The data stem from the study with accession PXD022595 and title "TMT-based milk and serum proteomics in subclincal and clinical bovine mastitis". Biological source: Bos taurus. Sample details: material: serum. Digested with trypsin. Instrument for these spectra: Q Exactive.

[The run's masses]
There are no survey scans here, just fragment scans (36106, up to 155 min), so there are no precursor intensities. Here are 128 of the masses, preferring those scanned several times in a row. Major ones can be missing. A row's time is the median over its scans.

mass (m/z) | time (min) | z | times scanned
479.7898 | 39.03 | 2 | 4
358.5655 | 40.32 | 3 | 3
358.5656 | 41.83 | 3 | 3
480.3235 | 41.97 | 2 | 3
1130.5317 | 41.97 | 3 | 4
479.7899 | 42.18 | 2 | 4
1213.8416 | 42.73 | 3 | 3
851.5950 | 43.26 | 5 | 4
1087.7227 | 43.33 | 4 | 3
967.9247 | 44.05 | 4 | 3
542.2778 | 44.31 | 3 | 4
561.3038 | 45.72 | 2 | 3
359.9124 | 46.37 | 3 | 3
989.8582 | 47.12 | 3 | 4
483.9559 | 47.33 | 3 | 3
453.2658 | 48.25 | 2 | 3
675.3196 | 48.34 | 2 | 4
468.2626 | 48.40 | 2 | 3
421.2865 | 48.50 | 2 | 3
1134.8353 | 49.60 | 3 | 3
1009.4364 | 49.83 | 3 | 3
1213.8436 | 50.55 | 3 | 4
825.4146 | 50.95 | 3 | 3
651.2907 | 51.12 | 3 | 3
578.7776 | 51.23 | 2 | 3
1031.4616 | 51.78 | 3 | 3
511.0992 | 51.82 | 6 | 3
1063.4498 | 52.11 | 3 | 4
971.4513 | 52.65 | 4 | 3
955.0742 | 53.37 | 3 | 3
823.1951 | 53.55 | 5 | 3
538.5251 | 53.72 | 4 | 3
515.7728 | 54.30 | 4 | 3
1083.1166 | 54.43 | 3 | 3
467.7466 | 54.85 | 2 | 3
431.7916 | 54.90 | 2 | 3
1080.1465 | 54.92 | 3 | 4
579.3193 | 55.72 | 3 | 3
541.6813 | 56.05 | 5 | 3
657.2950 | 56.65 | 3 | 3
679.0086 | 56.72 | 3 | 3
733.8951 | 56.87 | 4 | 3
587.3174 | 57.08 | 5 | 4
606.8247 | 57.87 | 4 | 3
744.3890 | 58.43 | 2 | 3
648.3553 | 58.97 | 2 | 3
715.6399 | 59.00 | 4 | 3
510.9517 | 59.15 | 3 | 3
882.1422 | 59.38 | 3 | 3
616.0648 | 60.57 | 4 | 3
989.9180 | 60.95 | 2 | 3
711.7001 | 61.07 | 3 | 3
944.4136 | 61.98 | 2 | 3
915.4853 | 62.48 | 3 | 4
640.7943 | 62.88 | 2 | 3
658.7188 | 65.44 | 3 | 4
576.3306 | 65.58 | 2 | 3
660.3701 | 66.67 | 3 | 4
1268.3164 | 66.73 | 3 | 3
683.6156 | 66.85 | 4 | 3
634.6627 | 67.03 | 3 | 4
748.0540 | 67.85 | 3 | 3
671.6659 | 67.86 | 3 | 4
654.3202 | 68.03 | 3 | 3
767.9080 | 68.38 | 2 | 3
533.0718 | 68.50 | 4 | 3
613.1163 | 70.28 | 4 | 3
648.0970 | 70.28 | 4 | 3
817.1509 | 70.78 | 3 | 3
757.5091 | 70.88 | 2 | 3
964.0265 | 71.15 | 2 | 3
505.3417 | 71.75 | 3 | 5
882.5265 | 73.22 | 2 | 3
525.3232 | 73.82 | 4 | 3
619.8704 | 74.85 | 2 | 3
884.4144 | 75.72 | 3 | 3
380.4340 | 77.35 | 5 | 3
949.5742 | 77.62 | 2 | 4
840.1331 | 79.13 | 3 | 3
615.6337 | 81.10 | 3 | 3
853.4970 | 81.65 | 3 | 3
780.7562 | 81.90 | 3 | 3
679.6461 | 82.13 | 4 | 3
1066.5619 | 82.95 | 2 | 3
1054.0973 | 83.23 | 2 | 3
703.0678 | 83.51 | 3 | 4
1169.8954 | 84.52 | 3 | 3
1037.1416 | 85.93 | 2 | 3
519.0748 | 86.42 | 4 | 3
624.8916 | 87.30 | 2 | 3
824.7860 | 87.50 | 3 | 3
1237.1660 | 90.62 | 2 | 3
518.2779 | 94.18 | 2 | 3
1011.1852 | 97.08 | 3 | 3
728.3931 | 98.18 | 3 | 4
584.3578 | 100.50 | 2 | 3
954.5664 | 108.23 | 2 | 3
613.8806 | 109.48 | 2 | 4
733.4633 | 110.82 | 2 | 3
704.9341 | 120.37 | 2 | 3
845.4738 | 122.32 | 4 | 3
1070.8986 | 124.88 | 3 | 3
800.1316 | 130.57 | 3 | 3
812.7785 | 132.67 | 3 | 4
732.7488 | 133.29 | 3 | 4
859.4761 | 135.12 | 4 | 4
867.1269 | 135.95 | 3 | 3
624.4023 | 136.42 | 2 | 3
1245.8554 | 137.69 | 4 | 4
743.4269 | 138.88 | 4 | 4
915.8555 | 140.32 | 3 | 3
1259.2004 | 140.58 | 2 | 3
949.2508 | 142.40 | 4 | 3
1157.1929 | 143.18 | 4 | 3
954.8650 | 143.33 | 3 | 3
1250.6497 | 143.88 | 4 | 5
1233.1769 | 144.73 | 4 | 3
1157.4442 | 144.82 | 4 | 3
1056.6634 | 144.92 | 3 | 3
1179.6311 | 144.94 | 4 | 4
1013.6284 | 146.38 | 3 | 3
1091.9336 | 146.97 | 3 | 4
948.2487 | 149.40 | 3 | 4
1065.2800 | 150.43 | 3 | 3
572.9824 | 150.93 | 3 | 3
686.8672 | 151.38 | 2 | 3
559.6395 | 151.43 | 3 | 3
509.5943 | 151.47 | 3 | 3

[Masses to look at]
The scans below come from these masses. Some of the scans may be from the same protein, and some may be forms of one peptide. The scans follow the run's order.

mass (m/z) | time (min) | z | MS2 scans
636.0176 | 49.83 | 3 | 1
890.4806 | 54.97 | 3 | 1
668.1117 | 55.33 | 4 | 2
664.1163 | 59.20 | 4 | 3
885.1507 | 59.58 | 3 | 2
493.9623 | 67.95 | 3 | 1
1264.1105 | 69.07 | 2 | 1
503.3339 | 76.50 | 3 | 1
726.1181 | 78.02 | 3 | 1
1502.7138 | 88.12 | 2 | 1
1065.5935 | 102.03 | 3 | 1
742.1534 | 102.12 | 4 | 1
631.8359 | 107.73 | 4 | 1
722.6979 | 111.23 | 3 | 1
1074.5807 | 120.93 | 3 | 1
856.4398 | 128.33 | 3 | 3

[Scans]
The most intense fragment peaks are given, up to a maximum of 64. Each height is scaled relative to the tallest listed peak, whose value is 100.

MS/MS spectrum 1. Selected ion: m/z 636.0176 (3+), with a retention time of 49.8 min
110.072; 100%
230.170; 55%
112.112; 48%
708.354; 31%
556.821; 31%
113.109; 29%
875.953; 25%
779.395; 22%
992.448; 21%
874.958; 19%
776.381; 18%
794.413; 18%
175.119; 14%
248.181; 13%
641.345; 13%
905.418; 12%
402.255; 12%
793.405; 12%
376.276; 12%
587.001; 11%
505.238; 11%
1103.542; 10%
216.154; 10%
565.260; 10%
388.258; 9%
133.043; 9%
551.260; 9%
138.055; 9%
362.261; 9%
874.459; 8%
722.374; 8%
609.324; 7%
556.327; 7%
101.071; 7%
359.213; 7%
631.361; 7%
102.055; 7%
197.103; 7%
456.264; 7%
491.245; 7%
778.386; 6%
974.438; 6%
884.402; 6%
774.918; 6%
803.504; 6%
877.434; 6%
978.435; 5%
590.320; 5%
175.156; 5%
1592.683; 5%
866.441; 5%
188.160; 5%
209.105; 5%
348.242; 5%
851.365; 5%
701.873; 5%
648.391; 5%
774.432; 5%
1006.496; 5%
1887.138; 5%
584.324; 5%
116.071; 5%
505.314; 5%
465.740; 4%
What each peak is: y5 = 794.413 | y7 +PD = 1006.496 | y8 +P = 1103.542 | b1 +[+229.1629]-E = 359.213 | b3 +SK[+229.1629] = 803.504 | b3^2 = 402.255 | b6^2 +PPD = 556.821 | imm. E = 102.055 | tag ion = 230.170
Assignment: [+229.1629]-ESK[+229.1629]PPDSSK[+229.1629]DE (confidence 55%)
From: Serotransferrin (TF, Q29443), if the peptide is right

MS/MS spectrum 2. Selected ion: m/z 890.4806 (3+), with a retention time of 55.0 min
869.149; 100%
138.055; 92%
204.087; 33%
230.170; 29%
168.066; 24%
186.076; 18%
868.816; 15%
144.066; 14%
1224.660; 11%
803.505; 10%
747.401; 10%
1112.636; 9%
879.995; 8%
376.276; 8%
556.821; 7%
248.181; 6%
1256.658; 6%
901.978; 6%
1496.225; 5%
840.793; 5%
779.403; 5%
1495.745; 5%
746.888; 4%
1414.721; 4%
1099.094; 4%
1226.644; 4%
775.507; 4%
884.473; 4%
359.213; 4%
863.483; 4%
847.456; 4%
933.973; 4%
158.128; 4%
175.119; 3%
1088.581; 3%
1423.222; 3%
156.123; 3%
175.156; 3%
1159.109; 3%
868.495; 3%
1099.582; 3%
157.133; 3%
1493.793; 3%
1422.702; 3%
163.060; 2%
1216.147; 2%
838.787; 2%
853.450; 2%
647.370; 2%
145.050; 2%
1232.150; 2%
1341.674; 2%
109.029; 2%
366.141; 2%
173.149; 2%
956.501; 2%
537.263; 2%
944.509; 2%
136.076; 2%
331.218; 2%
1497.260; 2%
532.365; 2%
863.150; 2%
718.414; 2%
What each peak is: y1 +K[+229.1629] = 376.276 | y9^2 = 779.403 | y12^2 +PPD = 933.973 | b1 +[+229.1629]-E = 359.213 | b3 +SK[+229.1629] = 803.505 | b6 +PPD = 1112.636 | b6^2 = 556.821 | b10^2 = 879.995 | b11^2 +E = 944.509 | y4-CH4SO = 718.414 | y5-CH4SO = 847.456 | y9-CH4SO^2 = 747.401 | y12-CH4SO^2 = 901.978 | a1 = 331.218 | a3 = 775.507 | prec-CH4SO^3 = 869.149 | prec-H2O^3 = 884.473 | tag ion = 230.170
Assignment: [+229.1629]-ESK[+229.1629]PPDSSK[+229.1629]DEC[+57.0215]M[+15.9949]VK[+229.1629] (confidence 90%)
From: Serotransferrin (TF, Q29443)

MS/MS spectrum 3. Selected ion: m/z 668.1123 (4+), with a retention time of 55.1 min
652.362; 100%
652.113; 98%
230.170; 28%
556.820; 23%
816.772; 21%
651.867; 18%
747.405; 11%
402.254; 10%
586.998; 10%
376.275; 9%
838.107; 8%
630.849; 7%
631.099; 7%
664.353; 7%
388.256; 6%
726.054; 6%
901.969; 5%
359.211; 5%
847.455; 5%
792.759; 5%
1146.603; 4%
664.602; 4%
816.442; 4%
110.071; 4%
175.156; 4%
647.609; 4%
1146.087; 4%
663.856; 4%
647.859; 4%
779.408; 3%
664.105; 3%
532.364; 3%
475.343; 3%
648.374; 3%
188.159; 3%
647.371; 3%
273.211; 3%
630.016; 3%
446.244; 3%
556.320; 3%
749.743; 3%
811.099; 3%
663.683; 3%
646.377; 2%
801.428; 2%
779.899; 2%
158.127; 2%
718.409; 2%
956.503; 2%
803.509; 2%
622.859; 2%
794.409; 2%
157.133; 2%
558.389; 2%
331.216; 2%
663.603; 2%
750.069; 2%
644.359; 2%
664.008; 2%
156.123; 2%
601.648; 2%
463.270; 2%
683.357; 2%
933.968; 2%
The same neutral mass as scan 2, in a different charge state and at about the same time. Shared peaks include scan 2's b1, b6^2, y1, y9^2 and y12^2.
What each peak is: y1 +K[+229.1629] = 376.275 | y2 +V = 475.343 | y9^2 = 779.408 | y12^2 +PPD = 933.968 | b1 +[+229.1629]-E = 359.211 | b2 +S = 446.244 | b3^2 +K[+229.1629] = 402.254 | b6^2 +PPD = 556.820 | b10^3 = 586.998 | b11^3 +E = 630.016 | b12^3 +C[+57.0215] = 683.357 | y4-CH4SO = 718.409 | y5-CH4SO = 847.455 | y9-CH4SO^2 = 747.405 | y12-CH4SO^2 = 901.969 | a1 = 331.216 | prec-CH4SO^4 = 652.113 | prec-H2O^4 = 663.603 | prec-NH3^4 = 663.856 | tag ion = 230.170 | prec-CH4SO^4+i = 652.362 | prec-NH3^4+i = 664.105 | prec-NH3^4+2i = 664.353 | prec-NH3^4+3i = 664.602
Assignment: [+229.1629]-ESK[+229.1629]PPDSSK[+229.1629]DEC[+57.0215]M[+15.9949]VK[+229.1629] (confidence 99%)
From: Serotransferrin (TF, Q29443)

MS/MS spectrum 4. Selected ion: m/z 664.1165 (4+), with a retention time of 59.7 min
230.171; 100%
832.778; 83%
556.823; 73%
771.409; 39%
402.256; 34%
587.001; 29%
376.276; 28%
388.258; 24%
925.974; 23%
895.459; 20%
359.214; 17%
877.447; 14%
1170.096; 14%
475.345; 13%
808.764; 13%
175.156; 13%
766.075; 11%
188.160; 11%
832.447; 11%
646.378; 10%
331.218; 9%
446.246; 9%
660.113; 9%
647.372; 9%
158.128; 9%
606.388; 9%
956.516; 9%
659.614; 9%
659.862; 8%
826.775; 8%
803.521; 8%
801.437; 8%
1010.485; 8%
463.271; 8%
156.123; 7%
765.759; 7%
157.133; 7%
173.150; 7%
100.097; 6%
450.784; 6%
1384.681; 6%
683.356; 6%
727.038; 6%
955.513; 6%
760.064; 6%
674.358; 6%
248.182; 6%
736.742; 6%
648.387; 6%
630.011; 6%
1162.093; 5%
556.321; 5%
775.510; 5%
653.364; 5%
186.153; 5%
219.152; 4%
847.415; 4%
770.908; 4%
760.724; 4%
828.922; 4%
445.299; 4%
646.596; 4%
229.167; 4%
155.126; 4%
Relative to scan 2, the neutral mass is about 15.98 Da lighter. Recurring here: that scan's b1, b6^2 and y1. Shifted by that mass, divided by the ion's charge: that scan's y9^2 to 771.409, y12^2 to 925.974.
What each peak is: y1 +K[+229.1629] = 376.276 | y2 +V = 475.345 | y3 +M = 606.388 | y5 +EC[+57.0215] = 895.459 | y6 +D = 1010.485 | y9^2 +SSK[+229.1629] = 771.409 | y10^2 +D = 828.922 | y11^2 +P = 877.447 | y12^2 +P = 925.974 | y13^3 +K[+229.1629] = 736.742 | b1 +[+229.1629]-E = 359.214 | b2 +S = 446.246 | b3^2 +K[+229.1629] = 402.256 | b4^2 +P = 450.784 | b6^2 +PD = 556.823 | b10^3 = 587.001 | b11^3 +E = 630.011 | b12^3 +C[+57.0215] = 683.356 | b13^3 +M = 727.038 | b14^3 +V = 760.064 | a1 = 331.218 | a3 = 775.510 | prec-H2O^4 = 659.614 | prec-NH3^4 = 659.862 | int. SK[+229.1629] = 445.299 | tag ion = 230.171 | prec-NH3^4+i = 660.113
Assignment: [+229.1629]-ESK[+229.1629]PPDSSK[+229.1629]DEC[+57.0215]MVK[+229.1629] (confidence 99%)
From: Serotransferrin (TF, Q29443)

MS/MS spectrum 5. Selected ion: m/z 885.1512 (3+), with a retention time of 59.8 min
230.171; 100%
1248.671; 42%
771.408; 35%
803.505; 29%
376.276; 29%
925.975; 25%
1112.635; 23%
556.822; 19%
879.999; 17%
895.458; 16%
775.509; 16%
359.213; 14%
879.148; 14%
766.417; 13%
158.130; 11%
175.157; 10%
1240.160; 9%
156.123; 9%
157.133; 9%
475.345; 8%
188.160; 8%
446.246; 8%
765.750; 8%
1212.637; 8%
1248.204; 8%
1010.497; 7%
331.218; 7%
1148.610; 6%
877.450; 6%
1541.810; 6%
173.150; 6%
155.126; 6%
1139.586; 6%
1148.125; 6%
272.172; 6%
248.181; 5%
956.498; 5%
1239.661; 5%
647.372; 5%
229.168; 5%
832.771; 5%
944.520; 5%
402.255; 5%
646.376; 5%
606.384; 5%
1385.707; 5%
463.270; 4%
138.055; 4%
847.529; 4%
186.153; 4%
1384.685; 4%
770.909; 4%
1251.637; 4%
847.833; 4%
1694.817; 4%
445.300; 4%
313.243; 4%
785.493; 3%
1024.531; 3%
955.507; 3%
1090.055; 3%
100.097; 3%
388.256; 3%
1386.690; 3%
Same neutral mass as scan 4, in a different charge state and at about the same time. Recurring here: that scan's b6^2, y1, y2, y3, y5, y9^2, y11^2 and y12^2.
What each peak is: y1 +K[+229.1629] = 376.276 | y2 +V = 475.345 | y3 +M = 606.384 | y4 +C[+57.0215] = 766.417 | y5 +E = 895.458 | y9 = 1541.810 | y9^2 = 771.408 | y11^2 +PD = 877.450 | y12^2 +P = 925.975 | y14^2 +SK[+229.1629] = 1148.125 | y14^3 = 765.750 | b1 +[+229.1629]-E = 359.213 | b2 +S = 446.246 | b3 +K[+229.1629] = 803.505 | b3^2 = 402.255 | b6 +PPD = 1112.635 | b6^2 = 556.822 | b10^2 = 879.999 | b11^2 +E = 944.520 | b12^2 +C[+57.0215] = 1024.531 | b13^2 +M = 1090.055 | b14^2 +V = 1139.586 | b3-H2O = 785.493 | a1 = 331.218 | a3 = 775.509 | prec-H2O^3 = 879.148 | int. SK[+229.1629] = 445.300 | tag ion = 230.171
Assignment: [+229.1629]-ESK[+229.1629]PPDSSK[+229.1629]DEC[+57.0215]MVK[+229.1629] (confidence 99%)
From: Serotransferrin (TF, Q29443)

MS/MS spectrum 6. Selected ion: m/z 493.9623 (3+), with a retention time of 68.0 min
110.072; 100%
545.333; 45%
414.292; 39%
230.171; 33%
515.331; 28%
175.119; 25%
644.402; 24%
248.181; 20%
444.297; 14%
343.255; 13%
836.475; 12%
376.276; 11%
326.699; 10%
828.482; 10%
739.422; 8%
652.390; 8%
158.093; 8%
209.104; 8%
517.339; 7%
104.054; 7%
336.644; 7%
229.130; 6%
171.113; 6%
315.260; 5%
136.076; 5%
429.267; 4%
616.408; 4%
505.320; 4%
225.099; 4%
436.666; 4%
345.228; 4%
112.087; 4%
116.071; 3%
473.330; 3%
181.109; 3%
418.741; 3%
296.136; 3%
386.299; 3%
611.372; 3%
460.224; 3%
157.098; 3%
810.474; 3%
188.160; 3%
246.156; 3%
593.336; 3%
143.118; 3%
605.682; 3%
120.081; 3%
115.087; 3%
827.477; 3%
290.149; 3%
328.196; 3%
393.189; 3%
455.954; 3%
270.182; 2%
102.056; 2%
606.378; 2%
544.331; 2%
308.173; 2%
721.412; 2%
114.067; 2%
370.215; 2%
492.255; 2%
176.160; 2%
What each peak is: y1 +R = 175.119 | y2 +A = 246.156 | y3 +V = 345.228 | y4 +V = 444.297 | y5 +A = 515.331 | y6 +H = 652.390 | y6^2 = 326.699 | y7 +S = 739.422 | y7^2 = 370.215 | y8 +P = 836.475 | y8^2 = 418.741 | b1 +[+229.1629]-L = 343.255 | b2 +A = 414.292 | b3 +M = 545.333 | b4 +V = 644.402 | b6 +PS = 828.482 | y1-NH3 = 158.093 | y2-NH3 = 229.130 | y3-NH3 = 328.196 | y7-H2O = 721.412 | b6-H2O = 810.474 | a1 = 315.260 | a2 = 386.299 | a3 = 517.339 | a4 = 616.408 | int. AV-CO = 143.118 | int. AV = 171.113 | int. HA-CO = 181.109 | int. HA = 209.104 | int. SH = 225.099 | int. AVV = 270.182 | int. SHA = 296.136 | int. HAV = 308.173 | int. PSHA = 393.189 | int. PSHAV = 492.255 | imm. M = 104.054 | imm. H = 110.072 | imm. R-NH3 = 112.087 | tag ion = 230.171
Assignment: [+229.1629]-LAMVPSHAVVAR (confidence 99%)
From: Serotransferrin (TF, Q29443)

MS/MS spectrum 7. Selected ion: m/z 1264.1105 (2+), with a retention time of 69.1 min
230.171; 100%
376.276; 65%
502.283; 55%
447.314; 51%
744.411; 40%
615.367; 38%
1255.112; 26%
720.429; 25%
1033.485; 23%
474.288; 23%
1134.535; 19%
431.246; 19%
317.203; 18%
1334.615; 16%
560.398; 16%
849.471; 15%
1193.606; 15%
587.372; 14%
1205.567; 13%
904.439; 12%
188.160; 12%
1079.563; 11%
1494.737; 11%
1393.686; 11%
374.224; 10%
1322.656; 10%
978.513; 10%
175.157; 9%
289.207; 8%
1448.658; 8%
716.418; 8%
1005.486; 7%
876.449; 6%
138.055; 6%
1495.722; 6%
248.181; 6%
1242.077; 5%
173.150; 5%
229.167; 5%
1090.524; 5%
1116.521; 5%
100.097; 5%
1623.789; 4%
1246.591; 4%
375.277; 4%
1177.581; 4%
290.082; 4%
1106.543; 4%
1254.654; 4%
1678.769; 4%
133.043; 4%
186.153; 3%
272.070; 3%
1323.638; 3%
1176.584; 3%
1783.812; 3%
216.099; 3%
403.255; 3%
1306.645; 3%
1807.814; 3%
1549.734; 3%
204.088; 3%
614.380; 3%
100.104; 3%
What each peak is: y1 +K[+229.1629] = 376.276 | y2 +A = 447.314 | y3 +I = 560.398 | y4 +C[+57.0215] = 720.429 | y5 +E = 849.471 | y6 +E = 978.513 | y7 +T = 1079.563 | y8 +N = 1193.606 | y9 +E = 1322.656 | y10 +A = 1393.686 | y11 +T = 1494.737 | y12 +E = 1623.789 | y13 +C[+57.0215] = 1783.812 | b1 +[+229.1629]-S = 317.203 | b2 +G = 374.224 | b3 +G = 431.246 | b4 +A = 502.283 | b5 +I = 615.367 | b6 +E = 744.411 | b7 +C[+57.0215] = 904.439 | b8 +E = 1033.485 | b9 +T = 1134.535 | b10 +A = 1205.567 | b11 +E = 1334.615 | b12 +N = 1448.658 | y8-NH3 = 1176.584 | b9-H2O = 1116.521 | a1 = 289.207 | a3 = 403.255 | a4 = 474.288 | a5 = 587.372 | a6 = 716.418 | a7 = 876.449 | a8 = 1005.486 | a9 = 1106.543 | a10 = 1177.581 | prec-H2O^2 = 1255.112 | int. NT = 216.099 | int. EC[+57.0215]-H2O = 272.070 | int. EC[+57.0215] = 290.082 | imm. C(cam) = 133.043 | tag ion = 230.171
Assignment: [+229.1629]-SGGAIEC[+57.0215]ETAENTEEC[+57.0215]IAK[+229.1629] (confidence 99%)
From: Serotransferrin (TF, Q29443)

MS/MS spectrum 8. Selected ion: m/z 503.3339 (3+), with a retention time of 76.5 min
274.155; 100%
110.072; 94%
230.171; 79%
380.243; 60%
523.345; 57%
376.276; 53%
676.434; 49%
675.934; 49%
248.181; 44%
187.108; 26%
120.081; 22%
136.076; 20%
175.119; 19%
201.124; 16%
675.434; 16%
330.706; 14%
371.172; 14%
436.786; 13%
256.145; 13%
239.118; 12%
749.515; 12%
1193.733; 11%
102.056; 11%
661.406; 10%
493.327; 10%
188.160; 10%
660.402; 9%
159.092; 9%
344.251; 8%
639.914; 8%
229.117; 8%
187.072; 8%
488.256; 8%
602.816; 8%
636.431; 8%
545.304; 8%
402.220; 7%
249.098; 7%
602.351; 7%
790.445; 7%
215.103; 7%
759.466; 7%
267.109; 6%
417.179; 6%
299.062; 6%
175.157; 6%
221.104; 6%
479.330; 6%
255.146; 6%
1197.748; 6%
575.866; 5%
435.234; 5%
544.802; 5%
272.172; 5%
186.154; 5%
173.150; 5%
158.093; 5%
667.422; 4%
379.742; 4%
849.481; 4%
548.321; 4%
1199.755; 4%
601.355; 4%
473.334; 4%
What each peak is: y1 +K[+229.1629] = 376.276 | y2 +F = 523.345 | y3 +L = 636.431 | y4 +L = 749.515 | b3^2 +[+229.1629]-GK[+229.1629]D = 380.243 | b4^2 +L = 436.786 | b5^2 +L = 493.327 | imm. F = 120.081 | tag ion = 230.171
Assignment: [+229.1629]-GK[+229.1629]DLLFK[+229.1629] (confidence 95%)
From: Serotransferrin (TF, Q29443)

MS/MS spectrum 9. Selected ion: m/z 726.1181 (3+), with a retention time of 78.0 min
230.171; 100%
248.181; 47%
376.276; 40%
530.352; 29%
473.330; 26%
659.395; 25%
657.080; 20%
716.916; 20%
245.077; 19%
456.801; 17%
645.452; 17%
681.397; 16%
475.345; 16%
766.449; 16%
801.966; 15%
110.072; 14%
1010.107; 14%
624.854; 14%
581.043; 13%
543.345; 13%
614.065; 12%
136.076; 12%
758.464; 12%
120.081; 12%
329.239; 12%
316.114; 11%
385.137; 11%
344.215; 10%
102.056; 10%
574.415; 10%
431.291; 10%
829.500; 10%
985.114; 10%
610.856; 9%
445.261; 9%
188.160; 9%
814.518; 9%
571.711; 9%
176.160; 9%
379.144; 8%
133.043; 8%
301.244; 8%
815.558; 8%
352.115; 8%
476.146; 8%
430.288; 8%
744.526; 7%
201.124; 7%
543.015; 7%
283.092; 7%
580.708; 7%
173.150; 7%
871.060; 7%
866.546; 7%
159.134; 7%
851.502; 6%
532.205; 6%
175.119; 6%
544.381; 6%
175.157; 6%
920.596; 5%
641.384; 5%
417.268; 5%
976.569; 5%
What each peak is: y1 +K[+229.1629] = 376.276 | y2 +V = 475.345 | y3 +V = 574.415 | y4 +A = 645.452 | y5 +V = 744.526 | y6 +A = 815.558 | y12^2 = 866.546 | b1 +[+229.1629]-N = 344.215 | b2 +T = 445.261 | b7^2 = 624.854 | b8^2 +L = 681.397 | b9^2 +A = 716.916 | b10^2 +V = 766.449 | b11^2 +A = 801.966 | b12^2 +V = 851.502 | a2 = 417.268 | int. PEK[+229.1629]G = 641.384 | imm. E = 102.056 | imm. Y = 136.076 | tag ion = 230.171
Assignment: [+229.1629]-NTPEK[+229.1629]GYLAVAVVK[+229.1629] (confidence 99%)
From: Serotransferrin (TF, Q29443)

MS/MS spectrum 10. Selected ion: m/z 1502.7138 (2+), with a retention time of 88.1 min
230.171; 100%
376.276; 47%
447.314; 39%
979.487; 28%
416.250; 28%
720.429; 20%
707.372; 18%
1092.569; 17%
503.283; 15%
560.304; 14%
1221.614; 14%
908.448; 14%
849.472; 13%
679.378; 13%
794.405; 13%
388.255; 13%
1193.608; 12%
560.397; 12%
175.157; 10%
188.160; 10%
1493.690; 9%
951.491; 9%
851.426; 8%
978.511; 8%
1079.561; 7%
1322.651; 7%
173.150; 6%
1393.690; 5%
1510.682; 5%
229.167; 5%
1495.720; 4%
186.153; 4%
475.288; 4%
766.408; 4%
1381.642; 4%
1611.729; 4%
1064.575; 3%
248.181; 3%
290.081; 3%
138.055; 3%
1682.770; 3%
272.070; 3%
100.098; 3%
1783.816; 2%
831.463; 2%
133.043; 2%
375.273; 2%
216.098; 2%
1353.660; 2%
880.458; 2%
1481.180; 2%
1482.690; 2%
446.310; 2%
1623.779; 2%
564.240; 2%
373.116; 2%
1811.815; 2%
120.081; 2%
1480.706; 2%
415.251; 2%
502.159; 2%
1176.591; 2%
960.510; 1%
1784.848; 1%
Compared with scan 7, the neutral mass is about 477.21 Da heavier. Recurring here: scan 7's y5, y6, y7, y8, y9, y10, y12 and y13. Moved by the same mass: that scan's b1 to 794.405 (b5 here), b2 to 851.426 (b6 here), b3 to 908.448 (b7 here), b4 to 979.487 (b8 here), b5 to 1092.569 (b9 here).
What each peak is: y1 +K[+229.1629] = 376.276 | y2 +A = 447.314 | y3 +I = 560.397 | y4 +C[+57.0215] = 720.429 | y5 +E = 849.472 | y6 +E = 978.511 | y7 +T = 1079.561 | y8 +N = 1193.608 | y9 +E = 1322.651 | y10 +A = 1393.690 | y12 +ET = 1623.779 | y13 +C[+57.0215] = 1783.816 | b1 +[+229.1629]-W = 416.250 | b2 +S = 503.283 | b3 +G = 560.304 | b4 +F = 707.372 | b5 +S = 794.405 | b6 +G = 851.426 | b7 +G = 908.448 | b8 +A = 979.487 | b9 +I = 1092.569 | b10 +E = 1221.614 | b11 +C[+57.0215] = 1381.642 | b12 +E = 1510.682 | b13 +T = 1611.729 | b14 +A = 1682.770 | b15 +E = 1811.815 | y5-H2O = 831.463 | y6-H2O = 960.510 | a1 = 388.255 | a2 = 475.288 | a4 = 679.378 | a5 = 766.408 | a7 = 880.458 | a8 = 951.491 | a9 = 1064.575 | a12 = 1482.690 | int. NT = 216.098 | int. EC[+57.0215]-H2O = 272.070 | int. EC[+57.0215] = 290.081 | imm. F = 120.081 | imm. C(cam) = 133.043 | tag ion = 230.171
Assignment: [+229.1629]-WSGFSGGAIEC[+57.0215]ETAENTEEC[+57.0215]IAK[+229.1629] (confidence 99%)
From: Serotransferrin (TF, Q29443)

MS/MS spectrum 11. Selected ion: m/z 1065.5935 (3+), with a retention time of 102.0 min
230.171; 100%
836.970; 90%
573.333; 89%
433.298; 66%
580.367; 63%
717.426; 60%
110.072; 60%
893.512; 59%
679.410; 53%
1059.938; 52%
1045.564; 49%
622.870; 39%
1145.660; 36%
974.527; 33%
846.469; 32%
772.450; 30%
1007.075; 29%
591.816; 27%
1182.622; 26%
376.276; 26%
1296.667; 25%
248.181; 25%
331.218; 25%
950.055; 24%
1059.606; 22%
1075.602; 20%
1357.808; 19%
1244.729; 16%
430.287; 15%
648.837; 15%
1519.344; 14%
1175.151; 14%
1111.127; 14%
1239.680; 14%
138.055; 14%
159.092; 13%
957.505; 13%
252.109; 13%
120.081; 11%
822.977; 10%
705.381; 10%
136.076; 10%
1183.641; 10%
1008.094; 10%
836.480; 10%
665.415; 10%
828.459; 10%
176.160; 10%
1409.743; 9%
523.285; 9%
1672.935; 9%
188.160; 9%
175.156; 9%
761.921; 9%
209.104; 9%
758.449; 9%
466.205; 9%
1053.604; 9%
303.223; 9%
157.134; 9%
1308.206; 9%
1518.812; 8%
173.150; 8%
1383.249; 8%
What each peak is: y1 +K[+229.1629] = 376.276 | y2 +G = 433.298 | y3 +F = 580.367 | y4 +H = 717.426 | y5 +E = 846.469 | y6 +Q = 974.527 | y7 +A = 1045.564 | y7^2 = 523.285 | y8 +H = 1182.622 | y8^2 = 591.816 | y9 +N = 1296.667 | y9^2 = 648.837 | y10 +L = 1409.743 | y10^2 = 705.381 | y11^2 +L = 761.921 | y20^2 = 1383.249 | b1 +[+229.1629]-T = 331.218 | b2 +V = 430.287 | b7 = 1145.660 | b7^2 = 573.333 | b8 +V = 1244.729 | b8^2 = 622.870 | b9 +I = 1357.808 | b9^2 = 679.410 | b10^2 +W = 772.450 | b11 +E = 1672.935 | b11^2 = 836.970 | b12^2 +L = 893.512 | b13^2 +L = 950.055 | b14^2 +N = 1007.075 | b15^2 +H = 1075.602 | b16^2 +A = 1111.127 | b17^2 +Q = 1175.151 | b18^2 +E = 1239.680 | b19^2 +H = 1308.206 | y5-H2O = 828.459 | y6-NH3 = 957.505 | a1 = 303.223 | int. HA = 209.104 | int. NH = 252.109 | int. HAQE = 466.205 | imm. H = 110.072 | imm. F = 120.081 | imm. W = 159.092 | tag ion = 230.171
Assignment: [+229.1629]-TVGGK[+229.1629]EDVIWELLNHAQEHFGK[+229.1629] (confidence 99%)
From: Serotransferrin (TF, Q29443)

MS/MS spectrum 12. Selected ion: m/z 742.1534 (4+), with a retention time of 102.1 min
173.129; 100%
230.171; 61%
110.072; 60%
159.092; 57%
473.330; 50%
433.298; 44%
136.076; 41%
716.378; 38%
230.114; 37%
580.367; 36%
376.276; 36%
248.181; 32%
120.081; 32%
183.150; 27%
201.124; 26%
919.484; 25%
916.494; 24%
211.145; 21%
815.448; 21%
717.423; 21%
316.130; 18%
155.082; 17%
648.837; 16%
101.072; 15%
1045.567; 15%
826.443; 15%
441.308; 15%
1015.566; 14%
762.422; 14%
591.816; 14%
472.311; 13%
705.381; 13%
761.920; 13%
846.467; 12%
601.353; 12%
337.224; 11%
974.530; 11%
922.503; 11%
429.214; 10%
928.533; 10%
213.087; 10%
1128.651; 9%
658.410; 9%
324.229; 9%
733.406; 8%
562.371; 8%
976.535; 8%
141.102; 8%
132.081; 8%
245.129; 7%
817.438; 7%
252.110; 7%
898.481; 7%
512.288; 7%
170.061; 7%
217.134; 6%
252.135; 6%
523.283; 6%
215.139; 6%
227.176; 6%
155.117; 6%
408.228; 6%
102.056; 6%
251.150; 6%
Compared with scan 11, this peptide measures about 229.17 Da lighter. Shared peaks include that scan's y5, y6, y7, y7^2, y8^2, y9^2, y10^2 and y11^2. Shifted by that mass: that scan's b7 to 916.494, b8 to 1015.566, b9 to 1128.651.
What each peak is: y1 +K[+229.1629] = 376.276 | y2 +G = 433.298 | y3 +F = 580.367 | y4 +H = 717.423 | y5 +E = 846.467 | y6 +Q = 974.530 | y7 +A = 1045.567 | y7^2 = 523.283 | y8^2 +H = 591.816 | y9^2 +N = 648.837 | y10^2 +L = 705.381 | y11^2 +L = 761.920 | y12^2 +E = 826.443 | y13^2 +W = 919.484 | y20^3 = 922.503 | b2 +TV = 201.124 | b7 = 916.494 | b8 +V = 1015.566 | b9 +I = 1128.651 | y12-H2O^2 = 817.438 | b7-H2O = 898.481 | a2 = 173.129 | int. LL = 227.176 | int. NH = 252.110 | int. WE = 316.130 | int. IWE = 429.214 | int. GGK[+229.1629] = 472.311 | int. GGK[+229.1629]E = 601.353 | imm. Q = 101.072 | imm. E = 102.056 | imm. H = 110.072 | imm. F = 120.081 | imm. W = 159.092 | tag ion = 230.171 | y11^2+i = 762.422
Assignment: TVGGK[+229.1629]EDVIWELLNHAQEHFGK[+229.1629] (confidence 99%)
From: Serotransferrin (TF, Q29443)

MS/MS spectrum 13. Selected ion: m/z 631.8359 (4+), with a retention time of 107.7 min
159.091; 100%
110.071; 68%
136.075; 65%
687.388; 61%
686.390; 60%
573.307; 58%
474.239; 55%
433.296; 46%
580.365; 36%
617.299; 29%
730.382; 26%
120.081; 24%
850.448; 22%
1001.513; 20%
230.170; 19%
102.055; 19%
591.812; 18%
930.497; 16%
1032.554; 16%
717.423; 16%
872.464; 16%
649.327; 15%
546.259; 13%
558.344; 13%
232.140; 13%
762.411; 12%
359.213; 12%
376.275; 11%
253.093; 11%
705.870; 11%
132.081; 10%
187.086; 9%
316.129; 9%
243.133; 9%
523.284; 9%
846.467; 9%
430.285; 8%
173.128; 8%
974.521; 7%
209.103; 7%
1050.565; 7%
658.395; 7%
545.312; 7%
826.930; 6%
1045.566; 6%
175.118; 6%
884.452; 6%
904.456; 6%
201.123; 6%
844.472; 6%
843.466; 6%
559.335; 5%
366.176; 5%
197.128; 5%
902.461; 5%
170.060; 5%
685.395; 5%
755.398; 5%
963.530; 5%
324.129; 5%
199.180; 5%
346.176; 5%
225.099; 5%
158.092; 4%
Against scan 12, this peptide measures about 441.27 Da lighter. Shared peaks include scan 12's y2, y3, y4, y5, y6, y7, y7^2 and y8^2.
What each peak is: y1 +K[+229.1629] = 376.275 | y2 +G = 433.296 | y3 +F = 580.365 | y4 +H = 717.423 | y5 +E = 846.467 | y6 +Q = 974.521 | y7 +A = 1045.566 | y7^2 = 523.284 | y8^2 +H = 591.812 | y9^2 +N[+0.9840] = 649.327 | y10^2 +L = 705.870 | y11^2 +L = 762.411 | y12^2 +E = 826.930 | b1 +[+229.1629]-E = 359.213 | b2 +D = 474.239 | b3 +V = 573.307 | b4 +I = 686.390 | b5 +W = 872.464 | b6 +E = 1001.513 | b13^2 = 904.456 | a3 = 545.312 | a4 = 658.395 | a5 = 844.472 | int. HA = 209.103 | int. N[+0.9840]H-CO = 225.099 | int. EL = 243.133 | int. N[+0.9840]H = 253.093 | int. WE = 316.129 | int. N[+0.9840]HA = 324.129 | int. LN[+0.9840]H = 366.176 | imm. E = 102.055 | imm. H = 110.071 | imm. F = 120.081 | imm. W = 159.091 | tag ion = 230.170
Assignment: [+229.1629]-EDVIWELLN[+0.9840]HAQEHFGK[+229.1629] (confidence 99%)
From: Serotransferrin (TF, Q29443)

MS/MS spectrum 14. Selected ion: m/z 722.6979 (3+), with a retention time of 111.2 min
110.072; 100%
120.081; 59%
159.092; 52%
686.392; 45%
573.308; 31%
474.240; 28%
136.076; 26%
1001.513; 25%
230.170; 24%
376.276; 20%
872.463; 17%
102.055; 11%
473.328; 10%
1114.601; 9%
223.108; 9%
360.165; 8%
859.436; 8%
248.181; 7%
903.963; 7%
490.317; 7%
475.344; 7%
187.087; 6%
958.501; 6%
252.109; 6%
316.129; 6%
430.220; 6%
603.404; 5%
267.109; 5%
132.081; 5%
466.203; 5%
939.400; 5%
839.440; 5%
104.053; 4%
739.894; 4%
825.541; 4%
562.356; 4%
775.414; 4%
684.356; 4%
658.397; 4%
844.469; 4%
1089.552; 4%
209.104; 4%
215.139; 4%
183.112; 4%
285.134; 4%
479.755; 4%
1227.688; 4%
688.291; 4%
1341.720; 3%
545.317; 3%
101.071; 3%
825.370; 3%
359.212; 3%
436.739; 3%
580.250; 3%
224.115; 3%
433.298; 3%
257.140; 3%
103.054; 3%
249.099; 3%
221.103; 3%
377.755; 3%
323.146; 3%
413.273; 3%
Relative to scan 13, the neutral mass is about 358.24 Da lighter. Recurring here: that scan's b1, b2, b3, b4, b5 and b6.
What each peak is: y2 +FG = 223.108 | y3 +H = 360.165 | y7 = 825.370 | y8 +N = 939.400 | b1 +[+229.1629]-E = 359.212 | b2 +D = 474.240 | b3 +V = 573.308 | b4 +I = 686.392 | b5 +W = 872.463 | b6 +E = 1001.513 | b7 +L = 1114.601 | b8 +L = 1227.688 | b9 +N = 1341.720 | b10^2 +H = 739.894 | b11^2 +A = 775.414 | b12^2 +Q = 839.440 | b13^2 +E = 903.963 | a3 = 545.317 | a4 = 658.397 | int. HA = 209.104 | int. NH-CO = 224.115 | int. EH-H2O = 249.099 | int. NH = 252.109 | int. HF-CO = 257.140 | int. EH = 267.109 | int. HF = 285.134 | int. WE = 316.129 | int. NHA = 323.146 | int. HAQE = 466.203 | imm. Q = 101.071 | imm. E = 102.055 | imm. H = 110.072 | imm. F = 120.081 | imm. W = 159.092 | tag ion = 230.170
Assignment: [+229.1629]-EDVIWELLNHAQEHFG (confidence 99%)
From: Serotransferrin (TF, Q29443)

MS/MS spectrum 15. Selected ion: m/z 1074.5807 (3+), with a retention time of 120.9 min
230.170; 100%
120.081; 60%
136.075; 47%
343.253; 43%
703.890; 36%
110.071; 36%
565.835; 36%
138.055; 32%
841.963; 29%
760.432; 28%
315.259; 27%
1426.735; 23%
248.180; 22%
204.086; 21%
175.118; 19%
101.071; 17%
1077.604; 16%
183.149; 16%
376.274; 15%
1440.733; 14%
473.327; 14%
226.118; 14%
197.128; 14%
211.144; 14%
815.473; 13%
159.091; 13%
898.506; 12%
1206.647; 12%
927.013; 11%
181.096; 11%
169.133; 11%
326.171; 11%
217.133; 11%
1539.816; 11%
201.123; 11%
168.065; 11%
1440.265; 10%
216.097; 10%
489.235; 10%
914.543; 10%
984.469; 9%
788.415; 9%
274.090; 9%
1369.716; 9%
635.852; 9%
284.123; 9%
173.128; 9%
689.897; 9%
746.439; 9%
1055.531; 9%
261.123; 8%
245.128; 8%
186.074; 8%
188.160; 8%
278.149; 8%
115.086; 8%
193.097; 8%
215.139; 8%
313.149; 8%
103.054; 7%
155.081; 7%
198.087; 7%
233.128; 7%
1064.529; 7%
What each peak is: y1 +R = 175.118 | y7 = 815.473 | y8 +V = 914.543 | y9 +Y = 1077.604 | y10 +E = 1206.647 | y11 +Y = 1369.716 | y12 +G = 1426.735 | y13 +L = 1539.816 | b1 +[+229.1629]-I = 343.253 | b6^2 = 565.835 | b8^2 +FE = 703.890 | b9^2 +L = 760.432 | b10^2 +Y = 841.963 | b11^2 +L = 898.506 | b12^2 +G = 927.013 | a1 = 315.259 | int. VT-CO = 173.128 | int. VT = 201.123 | int. PSK[+229.1629]MD = 788.415 | imm. Q = 101.071 | imm. F = 120.081 | imm. Y = 136.075 | tag ion = 230.170
Assignment: [+229.1629]-IPSK[+229.1629]MDFELYLGYEYVTALQNLR (confidence 99%)
From: Serotransferrin (TF, Q29443)

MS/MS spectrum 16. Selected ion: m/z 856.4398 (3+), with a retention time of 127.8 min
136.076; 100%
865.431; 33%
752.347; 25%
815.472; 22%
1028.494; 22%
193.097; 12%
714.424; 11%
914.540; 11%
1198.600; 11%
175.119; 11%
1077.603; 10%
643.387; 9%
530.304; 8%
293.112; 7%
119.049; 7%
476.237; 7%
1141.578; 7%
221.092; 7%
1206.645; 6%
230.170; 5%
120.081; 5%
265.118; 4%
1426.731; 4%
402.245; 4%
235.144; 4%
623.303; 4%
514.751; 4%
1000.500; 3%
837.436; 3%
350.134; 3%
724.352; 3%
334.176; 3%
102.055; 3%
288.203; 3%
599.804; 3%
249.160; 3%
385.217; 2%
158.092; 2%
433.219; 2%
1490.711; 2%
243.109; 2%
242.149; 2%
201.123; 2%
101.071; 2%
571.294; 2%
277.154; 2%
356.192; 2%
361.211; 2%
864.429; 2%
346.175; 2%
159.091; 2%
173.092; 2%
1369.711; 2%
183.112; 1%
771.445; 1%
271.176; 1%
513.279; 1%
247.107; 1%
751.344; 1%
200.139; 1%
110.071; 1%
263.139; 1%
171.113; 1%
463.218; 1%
Against scan 15, this peptide measures about 654.42 Da lighter. Shared peaks include scan 15's y1, y7, y8, y9, y10, y11 and y12.
What each peak is: y1 +R = 175.119 | y2 +L = 288.203 | y3 +N = 402.245 | y4 +Q = 530.304 | y5 +L = 643.387 | y6 +A = 714.424 | y7 +T = 815.472 | y8 +V = 914.540 | y9 +Y = 1077.603 | y10 +E = 1206.645 | y11 +Y = 1369.711 | y12 +G = 1426.731 | b1 +[+229.1629]-M = 361.211 | b2 +D = 476.237 | b3 +F = 623.303 | b4 +E = 752.347 | b5 +L = 865.431 | b6 +Y = 1028.494 | b7 +L = 1141.578 | b8 +G = 1198.600 | b10 +YE = 1490.711 | y1-NH3 = 158.092 | y2-NH3 = 271.176 | y3-NH3 = 385.217 | y4-NH3 = 513.279 | a4 = 724.352 | a5 = 837.436 | a6 = 1000.500 | int. LG = 171.113 | int. TA = 173.092 | int. VT-H2O = 183.112 | int. GY-CO = 193.097 | int. VT = 201.123 | int. GY = 221.092 | int. YV-CO = 235.144 | int. LQ = 242.149 | int. QN = 243.109 | int. LY-CO = 249.160 | int. YV = 263.139 | int. YE-CO = 265.118 | int. LY = 277.154 | int. YE = 293.112 | int. YLG = 334.176 | int. GYE = 350.134 | int. LQN = 356.192 | int. LGYE = 463.218 | imm. Q = 101.071 | imm. E = 102.055 | imm. F = 120.081 | imm. Y = 136.076 | tag ion = 230.170
Assignment: [+229.1629]-MDFELYLGYEYVTALQNLR (confidence 99%)
From: Serotransferrin (TF, Q29443)

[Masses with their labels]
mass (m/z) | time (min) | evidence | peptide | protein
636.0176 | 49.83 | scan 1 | [+229.1629]-ESK[+229.1629]PPDSSK[+229.1629]DE (uncertain) | TF, if the peptide is right
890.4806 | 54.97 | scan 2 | [+229.1629]-ESK[+229.1629]PPDSSK[+229.1629]DEC[+57.0215]M[+15.9949]VK[+229.1629] | TF
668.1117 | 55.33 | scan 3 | [+229.1629]-ESK[+229.1629]PPDSSK[+229.1629]DEC[+57.0215]M[+15.9949]VK[+229.1629] | TF
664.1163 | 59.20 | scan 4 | [+229.1629]-ESK[+229.1629]PPDSSK[+229.1629]DEC[+57.0215]MVK[+229.1629] | TF
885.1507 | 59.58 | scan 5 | [+229.1629]-ESK[+229.1629]PPDSSK[+229.1629]DEC[+57.0215]MVK[+229.1629] | TF
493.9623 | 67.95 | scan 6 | [+229.1629]-LAMVPSHAVVAR | TF
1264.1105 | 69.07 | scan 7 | [+229.1629]-SGGAIEC[+57.0215]ETAENTEEC[+57.0215]IAK[+229.1629] | TF
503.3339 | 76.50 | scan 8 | [+229.1629]-GK[+229.1629]DLLFK[+229.1629] | TF
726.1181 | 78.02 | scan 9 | [+229.1629]-NTPEK[+229.1629]GYLAVAVVK[+229.1629] | TF
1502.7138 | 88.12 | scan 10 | [+229.1629]-WSGFSGGAIEC[+57.0215]ETAENTEEC[+57.0215]IAK[+229.1629] | TF
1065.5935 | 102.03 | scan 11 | [+229.1629]-TVGGK[+229.1629]EDVIWELLNHAQEHFGK[+229.1629] | TF
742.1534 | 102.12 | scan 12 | TVGGK[+229.1629]EDVIWELLNHAQEHFGK[+229.1629] | TF
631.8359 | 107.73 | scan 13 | [+229.1629]-EDVIWELLN[+0.9840]HAQEHFGK[+229.1629] | TF
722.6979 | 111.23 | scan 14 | [+229.1629]-EDVIWELLNHAQEHFG | TF
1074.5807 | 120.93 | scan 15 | [+229.1629]-IPSK[+229.1629]MDFELYLGYEYVTALQNLR | TF
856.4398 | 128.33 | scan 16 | [+229.1629]-MDFELYLGYEYVTALQNLR | TF

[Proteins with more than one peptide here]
- Scans 2, 3, 4, 5, 6, 7, 8, 9, 10, 11, 12, 13, 14, 15 and 16: 11 peptides of Serotransferrin (TF, Q29443). These scans cover residues 266-299, 313-319, 328-365, 380-402 and 443-456 of its 704 residues. Scan 1 may belong here too.